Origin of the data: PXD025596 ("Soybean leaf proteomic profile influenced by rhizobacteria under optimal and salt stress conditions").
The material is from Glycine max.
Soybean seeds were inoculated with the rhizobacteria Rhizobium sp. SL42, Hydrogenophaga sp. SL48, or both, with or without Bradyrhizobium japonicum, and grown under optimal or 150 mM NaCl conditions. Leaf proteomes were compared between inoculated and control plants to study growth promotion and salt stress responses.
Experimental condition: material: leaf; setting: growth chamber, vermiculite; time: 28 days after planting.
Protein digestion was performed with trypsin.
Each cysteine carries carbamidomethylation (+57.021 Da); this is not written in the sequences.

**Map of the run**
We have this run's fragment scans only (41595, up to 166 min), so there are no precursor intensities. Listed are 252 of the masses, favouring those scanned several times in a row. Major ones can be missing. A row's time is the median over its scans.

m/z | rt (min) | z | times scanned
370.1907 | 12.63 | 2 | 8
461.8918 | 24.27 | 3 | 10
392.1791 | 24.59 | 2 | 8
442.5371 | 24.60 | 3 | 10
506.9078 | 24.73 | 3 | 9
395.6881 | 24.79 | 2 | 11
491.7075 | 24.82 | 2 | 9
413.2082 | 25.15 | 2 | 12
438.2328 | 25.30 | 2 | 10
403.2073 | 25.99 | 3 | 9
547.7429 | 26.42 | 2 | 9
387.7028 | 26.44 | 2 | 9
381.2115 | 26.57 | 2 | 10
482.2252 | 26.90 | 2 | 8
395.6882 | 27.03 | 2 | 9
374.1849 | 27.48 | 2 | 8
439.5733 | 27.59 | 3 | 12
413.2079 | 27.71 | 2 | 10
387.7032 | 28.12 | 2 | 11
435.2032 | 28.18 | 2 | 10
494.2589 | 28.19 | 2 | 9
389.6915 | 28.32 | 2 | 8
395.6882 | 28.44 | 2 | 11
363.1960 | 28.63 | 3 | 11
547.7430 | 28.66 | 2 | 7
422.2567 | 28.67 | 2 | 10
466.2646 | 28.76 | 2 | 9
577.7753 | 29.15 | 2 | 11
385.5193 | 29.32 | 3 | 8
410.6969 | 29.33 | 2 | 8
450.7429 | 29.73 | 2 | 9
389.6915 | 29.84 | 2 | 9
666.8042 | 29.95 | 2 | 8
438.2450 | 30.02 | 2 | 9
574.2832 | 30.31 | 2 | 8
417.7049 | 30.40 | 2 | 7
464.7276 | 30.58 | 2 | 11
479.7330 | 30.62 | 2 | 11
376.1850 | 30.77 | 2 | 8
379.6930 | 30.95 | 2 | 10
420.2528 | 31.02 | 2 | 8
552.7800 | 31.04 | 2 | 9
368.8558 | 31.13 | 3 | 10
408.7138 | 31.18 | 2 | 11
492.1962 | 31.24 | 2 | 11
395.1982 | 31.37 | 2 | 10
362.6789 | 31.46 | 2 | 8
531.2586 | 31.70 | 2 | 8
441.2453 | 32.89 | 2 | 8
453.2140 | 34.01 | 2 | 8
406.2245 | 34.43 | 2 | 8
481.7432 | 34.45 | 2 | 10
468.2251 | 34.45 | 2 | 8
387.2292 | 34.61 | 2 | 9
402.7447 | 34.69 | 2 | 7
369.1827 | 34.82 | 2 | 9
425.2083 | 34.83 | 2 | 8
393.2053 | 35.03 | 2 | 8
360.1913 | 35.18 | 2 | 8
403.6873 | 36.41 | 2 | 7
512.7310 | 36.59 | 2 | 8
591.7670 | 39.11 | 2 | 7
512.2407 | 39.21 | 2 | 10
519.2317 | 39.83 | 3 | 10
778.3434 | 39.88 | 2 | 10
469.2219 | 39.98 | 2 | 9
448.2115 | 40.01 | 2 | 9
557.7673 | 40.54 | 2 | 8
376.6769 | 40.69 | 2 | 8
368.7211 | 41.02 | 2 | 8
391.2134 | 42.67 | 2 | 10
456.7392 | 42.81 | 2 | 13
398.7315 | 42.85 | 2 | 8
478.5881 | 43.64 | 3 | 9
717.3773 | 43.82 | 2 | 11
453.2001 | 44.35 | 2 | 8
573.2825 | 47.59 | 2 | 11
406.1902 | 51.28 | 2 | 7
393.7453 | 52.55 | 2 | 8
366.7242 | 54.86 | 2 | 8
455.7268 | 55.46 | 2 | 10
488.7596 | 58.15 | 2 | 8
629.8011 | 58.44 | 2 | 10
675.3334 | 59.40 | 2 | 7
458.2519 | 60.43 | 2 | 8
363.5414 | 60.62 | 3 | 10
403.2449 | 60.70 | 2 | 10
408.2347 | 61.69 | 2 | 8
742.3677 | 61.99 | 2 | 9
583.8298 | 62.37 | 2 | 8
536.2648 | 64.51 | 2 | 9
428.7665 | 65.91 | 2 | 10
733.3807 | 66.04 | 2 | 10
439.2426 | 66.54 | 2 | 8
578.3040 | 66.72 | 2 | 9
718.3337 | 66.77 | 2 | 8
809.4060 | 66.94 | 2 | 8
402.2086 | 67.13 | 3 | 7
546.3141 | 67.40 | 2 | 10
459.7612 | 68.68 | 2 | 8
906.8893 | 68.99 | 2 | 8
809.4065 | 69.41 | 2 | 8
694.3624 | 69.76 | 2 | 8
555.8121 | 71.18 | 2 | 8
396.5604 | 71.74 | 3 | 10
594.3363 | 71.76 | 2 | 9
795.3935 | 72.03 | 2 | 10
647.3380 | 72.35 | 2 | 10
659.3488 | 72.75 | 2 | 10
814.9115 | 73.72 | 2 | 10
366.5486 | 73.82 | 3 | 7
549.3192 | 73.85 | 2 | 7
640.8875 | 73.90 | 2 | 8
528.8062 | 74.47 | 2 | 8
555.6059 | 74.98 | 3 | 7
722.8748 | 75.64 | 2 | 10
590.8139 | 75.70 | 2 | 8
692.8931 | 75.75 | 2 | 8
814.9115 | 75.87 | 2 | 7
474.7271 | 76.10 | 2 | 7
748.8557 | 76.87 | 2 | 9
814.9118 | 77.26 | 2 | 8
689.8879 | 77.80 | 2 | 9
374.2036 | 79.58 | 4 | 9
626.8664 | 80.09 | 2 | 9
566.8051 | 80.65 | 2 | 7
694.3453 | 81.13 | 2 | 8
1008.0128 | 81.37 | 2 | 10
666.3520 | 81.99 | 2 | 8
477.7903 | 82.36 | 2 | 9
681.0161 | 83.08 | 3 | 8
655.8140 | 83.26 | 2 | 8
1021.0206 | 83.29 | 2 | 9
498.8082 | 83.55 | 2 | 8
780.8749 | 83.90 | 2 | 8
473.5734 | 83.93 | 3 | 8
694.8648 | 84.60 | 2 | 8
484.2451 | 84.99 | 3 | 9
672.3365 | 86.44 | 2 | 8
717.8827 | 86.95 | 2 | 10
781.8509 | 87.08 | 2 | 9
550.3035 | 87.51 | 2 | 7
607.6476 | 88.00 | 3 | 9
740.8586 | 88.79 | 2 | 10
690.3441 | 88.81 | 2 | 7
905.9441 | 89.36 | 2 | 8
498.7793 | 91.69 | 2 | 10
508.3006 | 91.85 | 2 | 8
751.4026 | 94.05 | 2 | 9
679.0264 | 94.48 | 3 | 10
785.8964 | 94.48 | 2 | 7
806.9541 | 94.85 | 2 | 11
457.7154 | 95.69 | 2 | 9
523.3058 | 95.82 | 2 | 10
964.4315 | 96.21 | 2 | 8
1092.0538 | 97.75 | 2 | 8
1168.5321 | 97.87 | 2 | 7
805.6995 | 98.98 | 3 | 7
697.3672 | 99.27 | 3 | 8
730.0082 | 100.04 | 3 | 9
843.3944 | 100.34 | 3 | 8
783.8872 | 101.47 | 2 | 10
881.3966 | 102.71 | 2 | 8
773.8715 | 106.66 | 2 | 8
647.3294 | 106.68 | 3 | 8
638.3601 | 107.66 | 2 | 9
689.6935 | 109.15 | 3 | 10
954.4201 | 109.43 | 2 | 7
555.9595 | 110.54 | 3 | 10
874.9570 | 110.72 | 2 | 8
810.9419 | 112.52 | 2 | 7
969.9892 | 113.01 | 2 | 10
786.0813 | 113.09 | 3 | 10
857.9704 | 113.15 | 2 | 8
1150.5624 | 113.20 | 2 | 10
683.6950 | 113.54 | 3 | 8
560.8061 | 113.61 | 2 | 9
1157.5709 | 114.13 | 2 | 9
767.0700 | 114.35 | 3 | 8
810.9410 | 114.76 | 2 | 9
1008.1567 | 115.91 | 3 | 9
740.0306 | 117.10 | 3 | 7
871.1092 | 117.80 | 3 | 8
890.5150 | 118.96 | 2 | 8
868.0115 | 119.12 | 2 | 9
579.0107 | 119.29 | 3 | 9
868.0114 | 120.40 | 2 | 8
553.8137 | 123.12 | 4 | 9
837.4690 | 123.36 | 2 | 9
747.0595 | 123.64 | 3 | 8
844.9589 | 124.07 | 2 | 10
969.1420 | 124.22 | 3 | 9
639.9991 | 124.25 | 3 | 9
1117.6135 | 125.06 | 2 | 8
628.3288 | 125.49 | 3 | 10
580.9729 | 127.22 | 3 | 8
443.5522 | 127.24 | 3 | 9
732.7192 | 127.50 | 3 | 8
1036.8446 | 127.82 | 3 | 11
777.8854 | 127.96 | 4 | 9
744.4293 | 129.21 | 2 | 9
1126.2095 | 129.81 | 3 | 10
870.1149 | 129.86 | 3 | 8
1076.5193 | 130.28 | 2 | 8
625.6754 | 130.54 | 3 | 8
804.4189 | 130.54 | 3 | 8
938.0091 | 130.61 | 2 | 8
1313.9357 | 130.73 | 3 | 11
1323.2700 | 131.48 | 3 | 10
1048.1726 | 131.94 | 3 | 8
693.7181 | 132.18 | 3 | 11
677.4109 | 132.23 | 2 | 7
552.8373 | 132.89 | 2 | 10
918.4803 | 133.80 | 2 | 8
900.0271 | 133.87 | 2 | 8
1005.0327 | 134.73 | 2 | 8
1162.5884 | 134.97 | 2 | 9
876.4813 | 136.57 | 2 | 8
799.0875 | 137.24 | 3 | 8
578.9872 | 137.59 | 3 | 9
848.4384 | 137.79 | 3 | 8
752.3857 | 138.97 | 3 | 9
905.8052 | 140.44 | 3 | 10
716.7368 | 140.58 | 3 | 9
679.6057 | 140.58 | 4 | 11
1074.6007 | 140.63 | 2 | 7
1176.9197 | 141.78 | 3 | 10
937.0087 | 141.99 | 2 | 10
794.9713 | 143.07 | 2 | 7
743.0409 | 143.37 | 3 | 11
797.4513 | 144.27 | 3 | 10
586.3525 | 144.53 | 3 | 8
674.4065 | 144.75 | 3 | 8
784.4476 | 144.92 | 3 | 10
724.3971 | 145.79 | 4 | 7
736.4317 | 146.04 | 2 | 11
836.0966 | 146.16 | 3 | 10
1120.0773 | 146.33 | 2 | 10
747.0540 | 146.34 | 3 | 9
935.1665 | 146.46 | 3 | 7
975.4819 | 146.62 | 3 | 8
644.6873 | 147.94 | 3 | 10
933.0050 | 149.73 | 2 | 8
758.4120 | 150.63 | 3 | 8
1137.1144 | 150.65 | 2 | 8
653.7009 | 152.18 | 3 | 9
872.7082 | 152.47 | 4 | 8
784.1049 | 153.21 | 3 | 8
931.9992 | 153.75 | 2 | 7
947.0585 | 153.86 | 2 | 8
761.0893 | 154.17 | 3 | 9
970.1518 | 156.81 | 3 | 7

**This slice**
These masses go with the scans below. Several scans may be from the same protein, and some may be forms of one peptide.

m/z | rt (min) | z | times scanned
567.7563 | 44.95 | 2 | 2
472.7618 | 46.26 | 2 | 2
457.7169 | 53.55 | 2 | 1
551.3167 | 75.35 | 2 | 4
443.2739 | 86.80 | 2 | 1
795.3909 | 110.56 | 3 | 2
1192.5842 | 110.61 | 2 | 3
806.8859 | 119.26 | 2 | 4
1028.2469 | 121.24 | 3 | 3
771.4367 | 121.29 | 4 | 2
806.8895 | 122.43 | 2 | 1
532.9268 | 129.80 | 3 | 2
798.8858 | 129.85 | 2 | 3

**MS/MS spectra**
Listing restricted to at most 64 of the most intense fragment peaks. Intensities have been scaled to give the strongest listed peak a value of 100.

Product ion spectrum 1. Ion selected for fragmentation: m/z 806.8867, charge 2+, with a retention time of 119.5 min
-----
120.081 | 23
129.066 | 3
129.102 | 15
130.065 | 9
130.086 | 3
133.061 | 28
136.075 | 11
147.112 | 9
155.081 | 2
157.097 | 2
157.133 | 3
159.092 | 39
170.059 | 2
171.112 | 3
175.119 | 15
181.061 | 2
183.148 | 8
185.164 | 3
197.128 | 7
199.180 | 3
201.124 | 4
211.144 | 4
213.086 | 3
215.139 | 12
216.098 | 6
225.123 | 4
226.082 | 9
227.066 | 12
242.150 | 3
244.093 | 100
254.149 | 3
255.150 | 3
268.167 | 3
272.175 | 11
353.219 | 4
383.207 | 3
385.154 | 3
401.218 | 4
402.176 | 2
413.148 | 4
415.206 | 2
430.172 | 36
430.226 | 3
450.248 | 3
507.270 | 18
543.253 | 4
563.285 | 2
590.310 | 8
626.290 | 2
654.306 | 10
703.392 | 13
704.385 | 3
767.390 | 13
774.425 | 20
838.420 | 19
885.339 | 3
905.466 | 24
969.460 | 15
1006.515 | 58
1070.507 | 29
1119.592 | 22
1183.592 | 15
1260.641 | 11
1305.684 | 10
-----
Peak identities: 120.081: Imm-F; 159.092: Imm-W; 175.119: y1; 197.128: int. LT-H2O; 215.139: int. LT; 216.098: a2; 226.082: b2-H2O; 227.066: b2-NH3; 244.093: b2; 383.207: int. WLT-H2O; 401.218: int. WLT; 402.176: a3; 413.148: b3-NH3; 430.172: b3; 450.248: y4; 507.270: y5; 543.253: b4; 626.290: b5-H2O; 654.306: y6; 703.392: y7-CH4SO; 767.390: y7; 774.425: y8-CH4SO; 838.420: y8; 905.466: y9-CH4SO; 969.460: y9; 1006.515: y10-CH4SO; 1070.507: y10; 1119.592: y11-CH4SO; 1183.592: y11; 1305.684: y12-CH4SO
Ranked matches:
1. DQWLTMALM[Oxidation]GGFAR, 99%

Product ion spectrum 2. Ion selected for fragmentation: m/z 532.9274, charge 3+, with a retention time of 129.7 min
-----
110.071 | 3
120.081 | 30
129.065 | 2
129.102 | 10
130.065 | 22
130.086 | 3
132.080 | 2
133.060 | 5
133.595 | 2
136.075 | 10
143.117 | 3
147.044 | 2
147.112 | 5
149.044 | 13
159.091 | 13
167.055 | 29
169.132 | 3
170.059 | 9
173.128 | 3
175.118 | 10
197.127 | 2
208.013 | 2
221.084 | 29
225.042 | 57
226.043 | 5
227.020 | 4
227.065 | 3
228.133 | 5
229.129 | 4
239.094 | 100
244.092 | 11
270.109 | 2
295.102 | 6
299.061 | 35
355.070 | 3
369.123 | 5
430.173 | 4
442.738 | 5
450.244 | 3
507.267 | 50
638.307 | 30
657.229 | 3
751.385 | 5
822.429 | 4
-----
Relative to scan 1, the neutral mass is about 16.00 Da lighter. Recurring here: that scan's b2, b3, y1, y4 and y5. Shifted by that mass: that scan's y6 to 638.307, y7 to 751.385, y8 to 822.429.
Peak identities: 120.081: Imm-F; 159.091: Imm-W; 175.118: y1; 227.065: b2-NH3; 229.129: y2-NH3; 244.092: b2; 430.173: b3; 450.244: y4; 507.267: y5; 638.307: y6; 751.385: y7; 822.429: y8
Ranked matches:
1. DQWLTMALMGGFAR, 99%

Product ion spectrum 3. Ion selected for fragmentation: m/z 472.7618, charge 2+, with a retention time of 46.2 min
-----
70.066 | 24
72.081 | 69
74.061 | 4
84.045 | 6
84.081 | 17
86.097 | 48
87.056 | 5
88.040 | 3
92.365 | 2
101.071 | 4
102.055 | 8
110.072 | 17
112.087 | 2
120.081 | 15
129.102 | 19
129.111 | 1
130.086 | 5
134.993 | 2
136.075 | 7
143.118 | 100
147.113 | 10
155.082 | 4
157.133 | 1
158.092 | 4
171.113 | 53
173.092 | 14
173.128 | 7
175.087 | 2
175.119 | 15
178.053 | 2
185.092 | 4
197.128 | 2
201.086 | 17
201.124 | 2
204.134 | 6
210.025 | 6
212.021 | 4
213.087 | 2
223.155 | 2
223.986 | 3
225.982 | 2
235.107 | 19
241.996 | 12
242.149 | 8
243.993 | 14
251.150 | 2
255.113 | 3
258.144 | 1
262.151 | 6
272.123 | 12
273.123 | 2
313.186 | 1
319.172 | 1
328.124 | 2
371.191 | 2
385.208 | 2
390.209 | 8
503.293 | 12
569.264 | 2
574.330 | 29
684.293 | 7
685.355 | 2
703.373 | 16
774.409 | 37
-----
Peak identities: 72.081: Imm-V; 84.045: Imm-E-H2O; 86.097: Imm-L/I; 101.071: Imm-Q; 102.055: Imm-E; 112.087: Imm-R-NH3; 143.118: a2; 158.092: y1-NH3; 171.113: b2; 173.092: int. AE-CO; 175.119: y1; 201.086: int. AE; 242.149: b3; 262.151: y2; 272.123: int. AEA; 313.186: int. ALQ; 371.191: b4; 385.208: int. AEAL; 390.209: y3; 503.293: y4; 574.330: y5; 685.355: y6-H2O; 703.373: y6; 774.409: y7
Ranked matches:
1. AVAEALQSR, 99%

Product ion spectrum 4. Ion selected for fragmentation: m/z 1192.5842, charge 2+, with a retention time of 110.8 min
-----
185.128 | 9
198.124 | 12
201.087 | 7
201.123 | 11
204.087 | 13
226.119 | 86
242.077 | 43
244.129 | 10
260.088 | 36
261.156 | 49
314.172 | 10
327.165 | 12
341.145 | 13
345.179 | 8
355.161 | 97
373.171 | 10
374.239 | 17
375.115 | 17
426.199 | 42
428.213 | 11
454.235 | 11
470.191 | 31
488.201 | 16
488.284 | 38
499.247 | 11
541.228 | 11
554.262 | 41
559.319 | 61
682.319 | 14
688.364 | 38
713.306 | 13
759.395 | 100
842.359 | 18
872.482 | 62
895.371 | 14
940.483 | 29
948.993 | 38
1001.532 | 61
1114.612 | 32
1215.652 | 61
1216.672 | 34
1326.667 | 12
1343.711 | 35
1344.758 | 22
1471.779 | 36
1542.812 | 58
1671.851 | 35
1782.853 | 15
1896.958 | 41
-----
Peak identities: 185.128: int. IA; 198.124: int. PQ-CO; 201.087: int. EA; 226.119: int. PQ; 242.077: b3-H2O; 244.129: y2-NH3; 260.088: b3; 261.156: y2; 314.172: int. EIA; 341.145: int. DPQ; 345.179: a4; 355.161: b4-H2O; 373.171: b4; 374.239: y3; 426.199: int. PQEA; 428.213: int. EANL; 470.191: b5-H2O; 488.201: b5; 488.284: y4; 559.319: y5; 682.319: int. PQEAQQ; 688.364: y6; 713.306: b7; 759.395: y7; 842.359: b8; 872.482: y8; 895.371: b9-H2O; 940.483: y17-NH3 2+; 948.993: y17 2+; 1001.532: y9; 1114.612: y10; 1215.652: y11; 1326.667: y12-NH3; 1343.711: y12; 1471.779: y13; 1542.812: y14; 1671.851: y15; 1782.853: y16-NH3; 1896.958: y17
Ranked matches:
1. GSDIDPQEAQQTLEIAEANLNK, 99%

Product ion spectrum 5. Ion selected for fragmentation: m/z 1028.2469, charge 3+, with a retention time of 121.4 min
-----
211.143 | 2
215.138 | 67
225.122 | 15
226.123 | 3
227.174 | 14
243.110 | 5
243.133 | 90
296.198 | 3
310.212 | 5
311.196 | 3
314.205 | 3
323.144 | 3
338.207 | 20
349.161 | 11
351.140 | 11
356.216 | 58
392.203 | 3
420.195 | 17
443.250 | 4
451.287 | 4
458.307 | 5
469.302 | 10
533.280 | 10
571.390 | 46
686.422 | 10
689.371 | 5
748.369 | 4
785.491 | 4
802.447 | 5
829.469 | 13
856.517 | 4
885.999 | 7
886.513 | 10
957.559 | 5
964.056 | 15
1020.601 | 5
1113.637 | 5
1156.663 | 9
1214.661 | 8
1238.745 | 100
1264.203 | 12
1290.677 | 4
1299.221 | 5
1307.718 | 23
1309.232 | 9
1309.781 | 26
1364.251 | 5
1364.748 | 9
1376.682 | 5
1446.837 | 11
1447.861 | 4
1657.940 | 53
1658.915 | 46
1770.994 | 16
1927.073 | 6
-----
Peak identities: 211.143: int. LP; 215.138: a2; 225.122: b2-H2O; 227.174: int. II; 243.133: b2; 296.198: int. ILS-H2O; 310.212: int. VLP; 314.205: int. ILS; 323.144: int. NHA; 338.207: b3-H2O; 349.161: int. PNH; 356.216: b3; 420.195: int. PNHA; 451.287: b4-H2O; 458.307: y4; 469.302: b4; 571.390: y5; 686.422: y6; 785.491: y7; 829.469: y16 2+; 856.517: y8; 885.999: y17 2+; 957.559: y9; 964.056: y19 2+; 1020.601: y20 2+; 1156.663: y23 2+; 1238.745: y12; 1264.203: y25 2+; 1299.221: y26-NH3 2+; 1307.718: y26 2+; 1309.781: y13; 1364.251: y27 2+; 1364.748: y27 2+ M+1; 1446.837: y14; 1657.940: y16; 1770.994: y17
Ranked matches:
1. EIILSTNSGQIGVLPNHAPIATAVDIGILR, 99%

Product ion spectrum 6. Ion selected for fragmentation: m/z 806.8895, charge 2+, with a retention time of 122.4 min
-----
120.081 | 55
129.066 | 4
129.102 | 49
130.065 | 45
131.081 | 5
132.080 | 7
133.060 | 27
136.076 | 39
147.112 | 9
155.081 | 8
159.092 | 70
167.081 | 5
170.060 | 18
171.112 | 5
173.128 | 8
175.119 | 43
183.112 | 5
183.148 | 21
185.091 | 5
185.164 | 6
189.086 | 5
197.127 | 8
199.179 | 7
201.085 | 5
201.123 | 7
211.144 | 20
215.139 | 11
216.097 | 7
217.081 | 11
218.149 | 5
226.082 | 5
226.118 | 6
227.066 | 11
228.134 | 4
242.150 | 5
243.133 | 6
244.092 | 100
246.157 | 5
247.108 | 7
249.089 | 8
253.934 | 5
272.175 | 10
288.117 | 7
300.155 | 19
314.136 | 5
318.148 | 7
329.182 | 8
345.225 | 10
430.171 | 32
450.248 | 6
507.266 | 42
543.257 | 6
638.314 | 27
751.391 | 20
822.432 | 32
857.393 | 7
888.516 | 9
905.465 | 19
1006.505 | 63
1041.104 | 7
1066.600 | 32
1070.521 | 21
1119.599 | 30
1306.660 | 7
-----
The same precursor as scan 1, but 3 min later. A modification may sit on another residue here, which would move the fragments between the two sites. Recurring here: that scan's b2, b3, b4, y1, y4, y5 and y10.
Peak identities: 120.081: Imm-F; 159.092: Imm-W; 175.119: y1; 197.127: int. LT-H2O; 215.139: int. LT; 216.097: a2; 226.082: b2-H2O; 227.066: b2-NH3; 244.092: b2; 246.157: y2; 249.089: int. TM[Oxidation]; 430.171: b3; 450.248: y4; 507.266: y5; 543.257: b4; 638.314: y6; 751.391: y7; 822.432: y8; 905.465: y9-CH4SO; 1070.521: y10; 1119.599: y11-CH4SO
Ranked matches:
1. DQWLTM[Oxidation]ALMGGFAR, 90%

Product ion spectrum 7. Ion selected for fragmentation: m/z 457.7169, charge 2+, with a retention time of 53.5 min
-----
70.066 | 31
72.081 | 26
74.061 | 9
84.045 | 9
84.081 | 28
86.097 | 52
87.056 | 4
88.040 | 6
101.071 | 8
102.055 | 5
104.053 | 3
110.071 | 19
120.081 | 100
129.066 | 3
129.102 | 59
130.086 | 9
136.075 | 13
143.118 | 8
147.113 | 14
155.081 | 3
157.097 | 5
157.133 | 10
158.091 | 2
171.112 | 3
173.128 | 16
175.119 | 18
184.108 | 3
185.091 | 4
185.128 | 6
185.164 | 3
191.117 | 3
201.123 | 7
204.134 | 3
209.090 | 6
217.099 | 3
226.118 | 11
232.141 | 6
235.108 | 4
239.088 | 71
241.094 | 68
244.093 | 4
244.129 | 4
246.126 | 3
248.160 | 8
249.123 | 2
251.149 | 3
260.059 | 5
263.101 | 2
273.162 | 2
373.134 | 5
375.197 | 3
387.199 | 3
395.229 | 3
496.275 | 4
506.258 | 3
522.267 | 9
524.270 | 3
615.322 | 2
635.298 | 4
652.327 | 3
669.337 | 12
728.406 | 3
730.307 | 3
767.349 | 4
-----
Peak identities: 74.061: Imm-T; 84.045: Imm-E-H2O; 84.081: Imm-K-NH3; 88.040: Imm-D; 101.071: Imm-Q; 102.055: Imm-E; 120.081: Imm-F; 129.102: y1-H2O; 130.086: y1-NH3; 147.113: y1; 235.108: a2; 248.160: y2; 263.101: b2; 373.134: int. DQE; 395.229: y3; 506.258: y4-H2O; 524.270: y4; 635.298: y5-NH3; 652.327: y5; 767.349: y6
Ranked matches:
1. FDQEFTK, 99%

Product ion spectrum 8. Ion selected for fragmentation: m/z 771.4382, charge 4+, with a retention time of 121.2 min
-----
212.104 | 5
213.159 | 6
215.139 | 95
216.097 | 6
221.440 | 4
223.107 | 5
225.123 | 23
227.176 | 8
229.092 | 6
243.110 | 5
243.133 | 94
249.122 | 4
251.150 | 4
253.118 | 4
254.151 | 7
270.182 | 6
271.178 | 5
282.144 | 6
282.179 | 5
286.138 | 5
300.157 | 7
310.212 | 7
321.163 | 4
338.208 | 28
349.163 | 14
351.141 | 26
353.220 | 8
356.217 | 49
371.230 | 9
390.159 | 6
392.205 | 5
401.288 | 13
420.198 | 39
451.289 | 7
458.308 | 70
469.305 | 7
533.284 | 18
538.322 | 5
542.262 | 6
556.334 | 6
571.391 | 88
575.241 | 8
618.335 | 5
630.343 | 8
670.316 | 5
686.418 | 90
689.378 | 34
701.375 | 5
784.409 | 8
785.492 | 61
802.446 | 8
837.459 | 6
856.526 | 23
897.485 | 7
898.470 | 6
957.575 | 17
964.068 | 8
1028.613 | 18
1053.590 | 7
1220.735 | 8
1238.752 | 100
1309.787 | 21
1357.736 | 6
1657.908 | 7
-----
The same neutral mass as scan 5, in a different charge state and at about the same time. The peaks in common include that scan's y5, y6, y7, y8, y9, y12, y13 and y19 2+.
Peak identities: 212.104: int. PN; 213.159: int. VL; 215.139: a2; 216.097: int. TN; 225.123: b2-H2O; 227.176: int. II; 243.133: b2; 270.182: int. IGV; 271.178: y2-NH3; 286.138: int. AVD; 310.212: int. VLP; 338.208: b3-H2O; 349.163: int. PNH; 353.220: int. APIA; 356.217: b3; 401.288: y3; 420.198: int. PNHA; 451.289: b4-H2O; 458.308: y4; 469.305: b4; 538.322: b5-H2O; 556.334: b5; 571.391: y5; 686.418: y6; 785.492: y7; 856.526: y8; 897.485: b9-H2O; 957.575: y9; 964.068: y19 2+; 1028.613: y10; 1220.735: y12-H2O; 1238.752: y12; 1309.787: y13
Ranked matches:
1. EIILSTNSGQIGVLPNHAPIATAVDIGILR, 99%

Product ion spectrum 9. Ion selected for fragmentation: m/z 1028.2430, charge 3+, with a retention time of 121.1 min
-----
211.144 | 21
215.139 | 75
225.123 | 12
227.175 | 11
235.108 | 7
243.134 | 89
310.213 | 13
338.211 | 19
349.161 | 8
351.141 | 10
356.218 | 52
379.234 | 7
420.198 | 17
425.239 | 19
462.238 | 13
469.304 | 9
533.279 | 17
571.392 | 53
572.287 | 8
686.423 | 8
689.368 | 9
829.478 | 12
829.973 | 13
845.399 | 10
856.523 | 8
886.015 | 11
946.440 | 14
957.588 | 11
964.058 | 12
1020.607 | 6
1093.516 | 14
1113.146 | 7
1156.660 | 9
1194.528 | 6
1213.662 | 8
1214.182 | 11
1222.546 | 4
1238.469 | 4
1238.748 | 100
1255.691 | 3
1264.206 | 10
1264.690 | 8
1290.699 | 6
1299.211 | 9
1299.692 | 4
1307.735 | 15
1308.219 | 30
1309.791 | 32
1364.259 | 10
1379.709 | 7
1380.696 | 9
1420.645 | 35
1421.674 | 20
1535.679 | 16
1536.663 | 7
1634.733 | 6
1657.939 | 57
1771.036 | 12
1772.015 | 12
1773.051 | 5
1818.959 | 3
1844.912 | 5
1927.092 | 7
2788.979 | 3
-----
The same precursor as scan 5 and at about the same time. Shared peaks include scan 5's y16 2+, y17 2+, y19 2+, y20 2+, y23 2+, y25 2+, y26 2+ and y27 2+.
Peak identities: 211.144: int. LP; 215.139: a2; 225.123: b2-H2O; 227.175: int. II; 243.134: b2; 310.213: int. VLP; 338.211: b3-H2O; 349.161: int. PNH; 356.218: b3; 420.198: int. PNHA; 469.304: b4; 571.392: y5; 686.423: y6; 829.478: y16 2+; 829.973: y16 2+ M+1; 856.523: y8; 886.015: y17 2+; 957.588: y9; 964.058: y19 2+; 1020.607: y20 2+; 1113.146: y22 2+; 1156.660: y23 2+; 1213.662: b12; 1238.748: y12; 1255.691: y25-NH3 2+; 1264.206: y25 2+; 1299.211: y26-NH3 2+; 1307.735: y26 2+; 1309.791: y13; 1364.259: y27 2+; 1657.939: y16; 1771.036: y17; 1927.092: y19
Ranked matches:
1. EIILSTNSGQIGVLPNHAPIATAVDIGILR, 99%
Probably mixed in: QPIGTAAQSQDDGKDYQEPAPAPLVDPTEFTSWSFYR, 4+, precursor 1028.98. Ions: 572.287: y4; 845.399: y6; 946.440: y7; 1093.516: y8; 1535.679: y12

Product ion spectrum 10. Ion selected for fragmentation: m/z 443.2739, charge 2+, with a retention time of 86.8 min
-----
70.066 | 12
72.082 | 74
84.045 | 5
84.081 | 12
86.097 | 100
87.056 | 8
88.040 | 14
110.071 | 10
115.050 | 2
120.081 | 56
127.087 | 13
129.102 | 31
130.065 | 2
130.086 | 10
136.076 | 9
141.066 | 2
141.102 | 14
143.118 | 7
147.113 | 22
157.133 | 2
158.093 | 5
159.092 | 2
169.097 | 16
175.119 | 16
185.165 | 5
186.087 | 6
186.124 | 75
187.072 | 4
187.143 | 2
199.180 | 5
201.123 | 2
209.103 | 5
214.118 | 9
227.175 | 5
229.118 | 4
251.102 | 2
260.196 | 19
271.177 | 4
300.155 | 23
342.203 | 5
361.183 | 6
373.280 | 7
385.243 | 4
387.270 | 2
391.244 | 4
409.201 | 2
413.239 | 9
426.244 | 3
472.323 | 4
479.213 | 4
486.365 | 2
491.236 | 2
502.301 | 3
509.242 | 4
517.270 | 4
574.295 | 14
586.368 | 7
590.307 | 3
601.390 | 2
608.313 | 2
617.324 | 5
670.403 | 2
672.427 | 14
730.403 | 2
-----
Peak identities: 72.082: Imm-V; 84.081: Imm-K-NH3; 86.097: Imm-L/I; 87.056: a1; 88.040: Imm-D; 129.102: y1-H2O; 130.086: y1-NH3; 147.113: y1; 186.124: a2; 187.072: int. AD; 199.180: int. II-CO; 201.123: int. DI-CO; 214.118: b2; 227.175: int. II; 229.118: int. DI; 260.196: y2; 300.155: int. ADI; 342.203: int. DII; 373.280: y3; 413.239: int. ADII; 486.365: y4; 601.390: y5; 672.427: y6
Ranked matches:
1. NVADIILK, 99%

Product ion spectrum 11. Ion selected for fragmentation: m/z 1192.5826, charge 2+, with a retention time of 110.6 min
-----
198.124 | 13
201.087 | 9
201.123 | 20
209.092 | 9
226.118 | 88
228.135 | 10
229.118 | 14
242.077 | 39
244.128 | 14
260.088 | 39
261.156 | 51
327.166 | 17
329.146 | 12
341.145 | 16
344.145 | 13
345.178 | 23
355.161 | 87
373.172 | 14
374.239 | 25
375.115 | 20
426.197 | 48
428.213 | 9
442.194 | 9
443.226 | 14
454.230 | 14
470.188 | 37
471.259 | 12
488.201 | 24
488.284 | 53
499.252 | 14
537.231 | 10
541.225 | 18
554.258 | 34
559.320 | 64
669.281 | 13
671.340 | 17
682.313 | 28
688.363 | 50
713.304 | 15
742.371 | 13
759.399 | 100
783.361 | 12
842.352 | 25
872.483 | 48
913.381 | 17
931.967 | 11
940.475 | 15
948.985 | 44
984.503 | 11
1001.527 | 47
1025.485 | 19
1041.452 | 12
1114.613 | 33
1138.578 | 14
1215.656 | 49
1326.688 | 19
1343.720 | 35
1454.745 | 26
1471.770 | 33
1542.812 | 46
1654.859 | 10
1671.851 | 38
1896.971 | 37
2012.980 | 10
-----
Same precursor as scan 4 and at about the same time. The peaks in common include scan 4's y10, y11, y12, y13, y14, y15, y17 and y17 2+.
Peak identities: 198.124: int. PQ-CO; 201.087: int. EA; 201.123: int. DI-CO; 226.118: int. PQ; 228.135: int. NL; 229.118: int. DI; 242.077: b3-H2O; 244.128: y2-NH3; 260.088: b3; 261.156: y2; 329.146: int. QEA; 341.145: int. DPQ; 344.145: int. DID; 345.178: a4; 355.161: b4-H2O; 373.172: b4; 374.239: y3; 426.197: int. PQEA; 428.213: int. EANL; 454.230: int. IDPQ; 470.188: b5-H2O; 471.259: y4-NH3; 488.201: b5; 488.284: y4; 554.258: int. PQEAQ; 559.320: y5; 671.340: y6-NH3; 682.313: int. PQEAQQ; 688.363: y6; 713.304: b7; 742.371: y7-NH3; 759.399: y7; 842.352: b8; 872.483: y8; 913.381: b9; 940.475: y17-NH3 2+; 948.985: y17 2+; 984.503: y9-NH3; 1001.527: y9; 1041.452: b10; 1114.613: y10; 1215.656: y11; 1326.688: y12-NH3; 1343.720: y12; 1454.745: y13-NH3; 1471.770: y13; 1542.812: y14; 1671.851: y15; 1896.971: y17
Ranked matches:
1. GSDIDPQEAQQTLEIAEANLNK, 99%

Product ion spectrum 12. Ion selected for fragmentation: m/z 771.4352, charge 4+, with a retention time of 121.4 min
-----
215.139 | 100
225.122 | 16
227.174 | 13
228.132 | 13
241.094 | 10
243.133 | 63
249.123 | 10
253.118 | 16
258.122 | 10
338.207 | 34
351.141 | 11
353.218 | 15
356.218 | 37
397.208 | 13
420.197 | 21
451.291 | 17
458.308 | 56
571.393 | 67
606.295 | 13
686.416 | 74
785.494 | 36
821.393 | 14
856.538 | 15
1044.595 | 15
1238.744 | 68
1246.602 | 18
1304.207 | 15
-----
Same neutral mass as scan 9, at another charge and at about the same time. The peaks in common include that scan's b2, b3, y5, y6 and y12.
Peak identities: 215.139: a2; 225.122: b2-H2O; 227.174: int. II; 243.133: b2; 338.207: b3-H2O; 353.218: int. APIA; 356.218: b3; 420.197: int. PNHA; 451.291: b4-H2O; 458.308: y4; 571.393: y5; 686.416: y6; 785.494: y7; 1238.744: y12; 1304.207: b26-H2O 2+
Ranked matches:
1. EIILSTNSGQIGVLPNHAPIATAVDIGILR, 90%

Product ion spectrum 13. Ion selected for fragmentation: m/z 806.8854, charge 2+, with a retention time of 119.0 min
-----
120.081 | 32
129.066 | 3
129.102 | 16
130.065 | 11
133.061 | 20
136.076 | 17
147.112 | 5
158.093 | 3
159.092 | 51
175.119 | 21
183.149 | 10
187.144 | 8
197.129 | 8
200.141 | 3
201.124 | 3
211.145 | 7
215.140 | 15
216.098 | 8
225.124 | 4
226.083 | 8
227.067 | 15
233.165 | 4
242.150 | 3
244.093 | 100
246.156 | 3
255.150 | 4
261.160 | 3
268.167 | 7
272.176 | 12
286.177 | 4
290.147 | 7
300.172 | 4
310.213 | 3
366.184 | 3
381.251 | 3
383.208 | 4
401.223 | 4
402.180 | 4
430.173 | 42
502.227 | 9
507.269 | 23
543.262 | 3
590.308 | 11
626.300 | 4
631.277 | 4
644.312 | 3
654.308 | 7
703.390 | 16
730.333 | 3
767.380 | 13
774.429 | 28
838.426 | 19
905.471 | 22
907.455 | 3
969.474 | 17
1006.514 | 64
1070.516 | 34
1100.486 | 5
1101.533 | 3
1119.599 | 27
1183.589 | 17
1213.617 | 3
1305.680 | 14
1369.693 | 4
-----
The same precursor as scan 1 and at about the same time. Shared peaks include scan 1's y1, y5, y6, y7, y8, y9, y10 and y11.
Peak identities: 120.081: Imm-F; 158.093: y1-NH3; 159.092: Imm-W; 175.119: y1; 187.144: int. LT-CO; 197.129: int. LT-H2O; 215.140: int. LT; 216.098: a2; 226.083: b2-H2O; 227.067: b2-NH3; 244.093: b2; 246.156: y2; 272.176: int. WL-CO; 300.172: int. WL; 402.180: a3; 430.173: b3; 507.269: y5; 543.262: b4; 590.308: y6-CH4SO; 626.300: b5-H2O; 644.312: b5; 654.308: y6; 703.390: y7-CH4SO; 767.380: y7; 774.429: y8-CH4SO; 838.426: y8; 905.471: y9-CH4SO; 969.474: y9; 1006.514: y10-CH4SO; 1070.516: y10; 1119.599: y11-CH4SO; 1183.589: y11; 1305.680: y12-CH4SO; 1369.693: y12
Ranked matches:
1. DQWLTMALM[Oxidation]GGFAR, 99%

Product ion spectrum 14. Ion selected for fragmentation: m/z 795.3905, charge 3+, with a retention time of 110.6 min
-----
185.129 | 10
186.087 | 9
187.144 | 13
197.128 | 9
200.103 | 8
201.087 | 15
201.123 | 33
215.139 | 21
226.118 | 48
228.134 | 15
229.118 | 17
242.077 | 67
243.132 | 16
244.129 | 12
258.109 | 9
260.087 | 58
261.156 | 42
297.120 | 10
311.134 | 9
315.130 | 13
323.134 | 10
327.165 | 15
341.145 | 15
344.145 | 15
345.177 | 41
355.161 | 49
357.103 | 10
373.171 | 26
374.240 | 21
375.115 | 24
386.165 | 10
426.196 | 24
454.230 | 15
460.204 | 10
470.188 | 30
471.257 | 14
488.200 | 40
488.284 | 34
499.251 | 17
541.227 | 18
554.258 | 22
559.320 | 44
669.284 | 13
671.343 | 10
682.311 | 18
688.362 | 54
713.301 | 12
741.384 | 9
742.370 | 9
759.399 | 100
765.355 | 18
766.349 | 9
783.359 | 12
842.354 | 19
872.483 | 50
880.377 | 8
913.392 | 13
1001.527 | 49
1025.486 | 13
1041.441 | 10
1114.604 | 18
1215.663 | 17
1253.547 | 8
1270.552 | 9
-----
Same neutral mass as scan 11, in a different charge state and at about the same time. Recurring here: that scan's y4, y5, y6, y7, y8, y9, y10 and y11.
Peak identities: 185.129: int. IA; 186.087: int. AN; 187.144: int. TL-CO; 197.128: int. TL-H2O; 200.103: int. AQ; 201.087: int. EA; 201.123: int. DI-CO; 215.139: int. TL; 226.118: int. PQ; 228.134: int. NL; 229.118: int. DI; 242.077: b3-H2O; 243.132: int. LE; 244.129: y2-NH3; 258.109: int. QE; 260.087: b3; 261.156: y2; 297.120: int. EAN-H2O; 315.130: int. EAN; 341.145: int. DPQ; 344.145: int. DID; 345.177: a4; 355.161: b4-H2O; 373.171: b4; 374.240: y3; 386.165: int. AEAN; 426.196: int. PQEA; 454.230: int. IDPQ; 460.204: a5; 470.188: b5-H2O; 471.257: y4-NH3; 488.200: b5; 488.284: y4; 554.258: int. PQEAQ; 559.320: y5; 682.311: int. PQEAQQ; 688.362: y6; 741.384: y7-H2O; 742.370: y7-NH3; 759.399: y7; 842.354: b8; 872.483: y8; 913.392: b9; 1001.527: y9; 1041.441: b10; 1114.604: y10; 1215.663: y11; 1270.552: b12
Ranked matches:
1. GSDIDPQEAQQTLEIAEANLNK, 99%

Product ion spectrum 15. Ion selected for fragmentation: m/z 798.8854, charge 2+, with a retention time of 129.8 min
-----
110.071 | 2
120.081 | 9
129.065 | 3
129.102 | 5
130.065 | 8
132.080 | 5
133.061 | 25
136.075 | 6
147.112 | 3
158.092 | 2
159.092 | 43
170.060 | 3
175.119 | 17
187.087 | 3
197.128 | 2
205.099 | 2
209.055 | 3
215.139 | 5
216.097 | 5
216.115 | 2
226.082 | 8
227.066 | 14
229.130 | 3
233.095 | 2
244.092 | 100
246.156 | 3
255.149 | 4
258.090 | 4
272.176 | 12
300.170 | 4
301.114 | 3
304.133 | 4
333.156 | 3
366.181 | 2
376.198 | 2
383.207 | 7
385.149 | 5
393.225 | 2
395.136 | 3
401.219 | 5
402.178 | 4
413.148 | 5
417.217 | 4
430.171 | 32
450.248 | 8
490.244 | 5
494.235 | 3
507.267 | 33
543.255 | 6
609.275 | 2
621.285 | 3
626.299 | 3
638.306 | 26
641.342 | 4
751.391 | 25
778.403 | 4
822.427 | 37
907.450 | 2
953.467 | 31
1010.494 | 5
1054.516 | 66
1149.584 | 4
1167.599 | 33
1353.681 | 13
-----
The same neutral mass as scan 2, in a different charge state and at about the same time. Recurring here: scan 2's b2, b3, y1, y4, y5, y6, y7 and y8.
Peak identities: 120.081: Imm-F; 158.092: y1-NH3; 159.092: Imm-W; 175.119: y1; 197.128: int. LT-H2O; 205.099: int. GF; 215.139: int. LT; 216.097: a2; 226.082: b2-H2O; 227.066: b2-NH3; 229.130: y2-NH3; 233.095: int. TM; 244.092: b2; 246.156: y2; 272.176: int. WL-CO; 300.170: int. WL; 304.133: int. TMA; 333.156: int. GGFA; 376.198: y7 2+; 383.207: int. WLT-H2O; 393.225: y3; 401.219: int. WLT; 402.178: a3; 413.148: b3-NH3; 417.217: int. LTMA; 430.171: b3; 450.248: y4; 490.244: y5-NH3; 507.267: y5; 543.255: b4; 621.285: y6-NH3; 638.306: y6; 751.391: y7; 822.427: y8; 953.467: y9; 1054.516: y10; 1149.584: y11-H2O; 1167.599: y11; 1353.681: y12
Ranked matches:
1. DQWLTMALMGGFAR, 99%

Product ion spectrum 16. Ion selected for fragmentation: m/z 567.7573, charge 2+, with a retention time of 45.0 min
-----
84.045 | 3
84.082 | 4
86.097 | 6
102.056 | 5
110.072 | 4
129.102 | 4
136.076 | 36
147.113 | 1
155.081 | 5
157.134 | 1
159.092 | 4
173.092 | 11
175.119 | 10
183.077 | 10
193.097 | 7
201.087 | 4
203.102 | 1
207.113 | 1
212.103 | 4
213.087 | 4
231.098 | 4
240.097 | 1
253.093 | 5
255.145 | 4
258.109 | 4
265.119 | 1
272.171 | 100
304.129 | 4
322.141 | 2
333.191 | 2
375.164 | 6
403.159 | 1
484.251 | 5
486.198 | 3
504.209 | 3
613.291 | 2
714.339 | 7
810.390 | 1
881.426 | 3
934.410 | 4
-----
Peak identities: 84.045: Imm-E-H2O; 102.056: a1; 136.076: Imm-Y; 173.092: a2; 175.119: y1; 183.077: b2-H2O; 201.087: b2; 203.102: int. TE-CO; 213.087: int. PD; 231.098: int. TE; 240.097: b3-H2O; 255.145: y2-NH3; 258.109: b3; 265.119: int. YT; 272.171: y2; 304.129: int. GYT-H2O; 322.141: int. GYT; 403.159: b4-H2O; 484.251: y4; 504.209: b5-H2O; 613.291: y5; 714.339: y6
Ranked matches:
1. EAGYTEPDPR, 99%

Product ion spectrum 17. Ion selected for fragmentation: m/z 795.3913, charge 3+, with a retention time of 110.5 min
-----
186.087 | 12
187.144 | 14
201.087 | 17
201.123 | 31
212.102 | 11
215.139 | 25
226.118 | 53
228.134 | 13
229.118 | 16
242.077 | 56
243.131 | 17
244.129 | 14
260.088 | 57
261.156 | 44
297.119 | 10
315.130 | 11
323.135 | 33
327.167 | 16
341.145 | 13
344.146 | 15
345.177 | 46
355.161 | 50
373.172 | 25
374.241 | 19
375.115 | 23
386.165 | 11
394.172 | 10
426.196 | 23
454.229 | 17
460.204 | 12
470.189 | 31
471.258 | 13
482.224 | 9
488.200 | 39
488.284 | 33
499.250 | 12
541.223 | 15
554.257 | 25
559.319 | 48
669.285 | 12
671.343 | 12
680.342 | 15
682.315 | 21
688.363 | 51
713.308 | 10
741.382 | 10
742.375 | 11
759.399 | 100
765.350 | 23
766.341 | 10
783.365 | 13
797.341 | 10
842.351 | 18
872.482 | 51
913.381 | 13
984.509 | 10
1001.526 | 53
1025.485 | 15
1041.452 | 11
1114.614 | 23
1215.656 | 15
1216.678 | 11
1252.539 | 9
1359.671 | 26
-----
Same neutral mass as scan 11, in a different charge state and at about the same time. Recurring here: that scan's y4, y5, y6, y7, y8, y9, y10 and y11.
Peak identities: 186.087: int. AN; 187.144: int. TL-CO; 201.087: int. EA; 201.123: int. DI-CO; 215.139: int. TL; 226.118: int. PQ; 228.134: int. NL; 229.118: int. DI; 242.077: b3-H2O; 243.131: int. LE; 244.129: y2-NH3; 260.088: b3; 261.156: y2; 297.119: int. EAN-H2O; 315.130: int. EAN; 341.145: int. DPQ; 344.146: int. DID; 345.177: a4; 355.161: b4-H2O; 373.172: b4; 374.241: y3; 386.165: int. AEAN; 426.196: int. PQEA; 454.229: int. IDPQ; 460.204: a5; 470.189: b5-H2O; 471.258: y4-NH3; 488.200: b5; 488.284: y4; 554.257: int. PQEAQ; 559.319: y5; 682.315: int. PQEAQQ; 688.363: y6; 713.308: b7; 741.382: y7-H2O; 742.375: y7-NH3; 759.399: y7; 842.351: b8; 872.482: y8; 913.381: b9; 1001.526: y9; 1041.452: b10; 1114.614: y10; 1215.656: y11; 1252.539: b12-H2O
Ranked matches:
1. GSDIDPQEAQQTLEIAEANLNK, 99%

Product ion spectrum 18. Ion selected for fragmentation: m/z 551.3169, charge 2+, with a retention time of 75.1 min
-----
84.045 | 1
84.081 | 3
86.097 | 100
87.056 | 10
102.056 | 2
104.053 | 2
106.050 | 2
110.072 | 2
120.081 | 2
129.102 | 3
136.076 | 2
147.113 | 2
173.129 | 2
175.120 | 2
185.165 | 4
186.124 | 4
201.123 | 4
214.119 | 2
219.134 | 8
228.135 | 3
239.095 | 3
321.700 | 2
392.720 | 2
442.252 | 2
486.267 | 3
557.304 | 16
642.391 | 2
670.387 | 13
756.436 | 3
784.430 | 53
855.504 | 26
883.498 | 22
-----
Peak identities: 84.045: Imm-E-H2O; 86.097: Imm-L/I; 87.056: Imm-N; 102.056: Imm-E; 106.050: y1; 186.124: int. NV-CO; 201.123: y2-H2O; 214.119: int. NV; 219.134: y2; 228.135: int. IN; 392.720: b7 2+; 442.252: b8 2+; 486.267: b4; 557.304: b5; 642.391: a6; 670.387: b6; 756.436: a7; 784.430: b7; 855.504: a8; 883.498: b8
Ranked matches:
1. TRVEAINVIS, 99%

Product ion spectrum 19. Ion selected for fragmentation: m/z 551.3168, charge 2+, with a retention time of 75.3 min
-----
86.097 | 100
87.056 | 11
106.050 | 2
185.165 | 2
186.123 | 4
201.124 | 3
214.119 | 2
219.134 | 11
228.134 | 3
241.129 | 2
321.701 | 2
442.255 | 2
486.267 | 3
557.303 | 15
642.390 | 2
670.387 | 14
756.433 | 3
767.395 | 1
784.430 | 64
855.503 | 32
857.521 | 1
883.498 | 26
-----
Same precursor as scan 18 and at about the same time. Shared peaks include that scan's b4, b5, b6, b7, b8, b8 2+, y1 and y2.
Peak identities: 86.097: Imm-L/I; 87.056: Imm-N; 106.050: y1; 186.123: int. NV-CO; 201.124: y2-H2O; 214.119: int. NV; 219.134: y2; 228.134: int. IN; 241.129: b2-NH3; 442.255: b8 2+; 486.267: b4; 557.303: b5; 642.390: a6; 670.387: b6; 756.433: a7; 784.430: b7; 855.503: a8; 883.498: b8
Ranked matches:
1. TRVEAINVIS, 99%

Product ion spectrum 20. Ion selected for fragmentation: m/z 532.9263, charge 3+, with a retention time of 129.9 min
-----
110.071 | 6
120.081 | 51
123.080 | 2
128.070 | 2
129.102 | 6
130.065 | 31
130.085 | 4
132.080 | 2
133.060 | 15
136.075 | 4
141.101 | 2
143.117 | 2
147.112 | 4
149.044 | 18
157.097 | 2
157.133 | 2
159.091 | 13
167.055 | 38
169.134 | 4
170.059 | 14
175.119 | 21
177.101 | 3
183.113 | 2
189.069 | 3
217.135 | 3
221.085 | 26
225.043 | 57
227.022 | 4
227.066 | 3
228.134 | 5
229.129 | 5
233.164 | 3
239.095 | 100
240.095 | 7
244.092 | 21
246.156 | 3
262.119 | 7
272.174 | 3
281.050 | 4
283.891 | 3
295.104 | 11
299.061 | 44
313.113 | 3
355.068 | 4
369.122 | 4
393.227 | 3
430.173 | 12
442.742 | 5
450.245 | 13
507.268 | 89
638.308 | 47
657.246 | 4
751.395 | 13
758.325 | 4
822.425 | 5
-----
Same neutral mass as scan 15, in a different charge state and at about the same time. Shared peaks include scan 15's y1, y2, y3, y4, y5, y6, y7 and y8.
Peak identities: 120.081: Imm-F; 159.091: Imm-W; 175.119: y1; 227.066: b2-NH3; 229.129: y2-NH3; 244.092: b2; 246.156: y2; 262.119: int. GGF; 393.227: y3; 430.173: b3; 450.245: y4; 507.268: y5; 638.308: y6; 751.395: y7; 758.325: b6-NH3; 822.425: y8
Ranked matches:
1. DQWLTMALMGGFAR, 99%

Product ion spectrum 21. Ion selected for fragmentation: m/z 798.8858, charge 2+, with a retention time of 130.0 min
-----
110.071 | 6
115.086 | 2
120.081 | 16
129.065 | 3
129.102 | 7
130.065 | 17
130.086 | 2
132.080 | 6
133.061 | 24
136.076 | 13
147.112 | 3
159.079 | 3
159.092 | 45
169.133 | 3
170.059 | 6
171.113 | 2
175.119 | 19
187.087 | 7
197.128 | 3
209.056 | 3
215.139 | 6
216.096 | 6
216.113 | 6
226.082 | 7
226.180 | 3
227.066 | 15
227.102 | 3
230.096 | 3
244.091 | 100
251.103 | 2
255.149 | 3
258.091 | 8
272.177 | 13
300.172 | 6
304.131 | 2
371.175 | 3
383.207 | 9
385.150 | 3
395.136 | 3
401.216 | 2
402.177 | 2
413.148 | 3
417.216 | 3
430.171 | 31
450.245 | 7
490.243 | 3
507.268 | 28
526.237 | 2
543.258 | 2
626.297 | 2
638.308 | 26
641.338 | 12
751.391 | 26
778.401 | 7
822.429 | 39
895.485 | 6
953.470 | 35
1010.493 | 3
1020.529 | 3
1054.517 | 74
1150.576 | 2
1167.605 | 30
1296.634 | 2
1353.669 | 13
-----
Same neutral mass as scan 20, in a different charge state and at about the same time. Shared peaks include scan 20's b2, b3, y1, y4, y5, y6, y7 and y8.
Peak identities: 120.081: Imm-F; 159.092: Imm-W; 175.119: y1; 197.128: int. LT-H2O; 215.139: int. LT; 216.096: a2; 226.082: b2-H2O; 227.066: b2-NH3; 244.091: b2; 272.177: int. WL-CO; 300.172: int. WL; 304.131: int. TMA; 383.207: int. WLT-H2O; 401.216: int. WLT; 402.177: a3; 413.148: b3-NH3; 417.216: int. LTMA; 430.171: b3; 450.245: y4; 490.243: y5-NH3; 507.268: y5; 543.258: b4; 626.297: b5-H2O; 638.308: y6; 751.391: y7; 822.429: y8; 953.470: y9; 1054.517: y10; 1150.576: y11-NH3; 1167.605: y11; 1353.669: y12
Ranked matches:
1. DQWLTMALMGGFAR, 99%

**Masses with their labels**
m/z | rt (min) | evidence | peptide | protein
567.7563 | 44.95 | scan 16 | EAGYTEPDPR | AK-HSDH
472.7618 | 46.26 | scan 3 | AVAEALQSR | AK-HSDH
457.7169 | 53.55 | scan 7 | FDQEFTK | AK-HSDH
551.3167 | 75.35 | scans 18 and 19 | TRVEAINVIS | atpE
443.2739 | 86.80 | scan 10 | NVADIILK | AK-HSDH
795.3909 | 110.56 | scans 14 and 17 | GSDIDPQEAQQTLEIAEANLNK | atpE
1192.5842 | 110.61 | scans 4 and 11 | GSDIDPQEAQQTLEIAEANLNK | atpE
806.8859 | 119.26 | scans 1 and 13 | DQWLTMALM[Oxidation]GGFAR | atpE
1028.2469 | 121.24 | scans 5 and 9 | EIILSTNSGQIGVLPNHAPIATAVDIGILR | atpE
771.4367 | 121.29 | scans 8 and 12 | EIILSTNSGQIGVLPNHAPIATAVDIGILR | atpE
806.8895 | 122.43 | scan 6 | DQWLTM[Oxidation]ALMGGFAR | atpE
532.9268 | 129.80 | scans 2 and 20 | DQWLTMALMGGFAR | atpE
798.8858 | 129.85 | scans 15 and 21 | DQWLTMALMGGFAR | atpE

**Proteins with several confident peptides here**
- Scans 1, 2, 4, 5, 6, 8, 9, 11, 12, 13, 14, 15, 17, 18, 19, 20 and 21: 4 peptides of ATP synthase epsilon chain, chloroplastic (atpE, Q2PMU9). These scans cover residues 21-50, 56-69, 85-106 and 125-134 of its 134 residues.
- Scans 3, 7, 10 and 16: 4 peptides of Aspartokinase-homoserine dehydrogenase (AK-HSDH, I1KS56). These scans cover residues 105-112, 461-469, 756-765 and 819-825 of its 916 residues.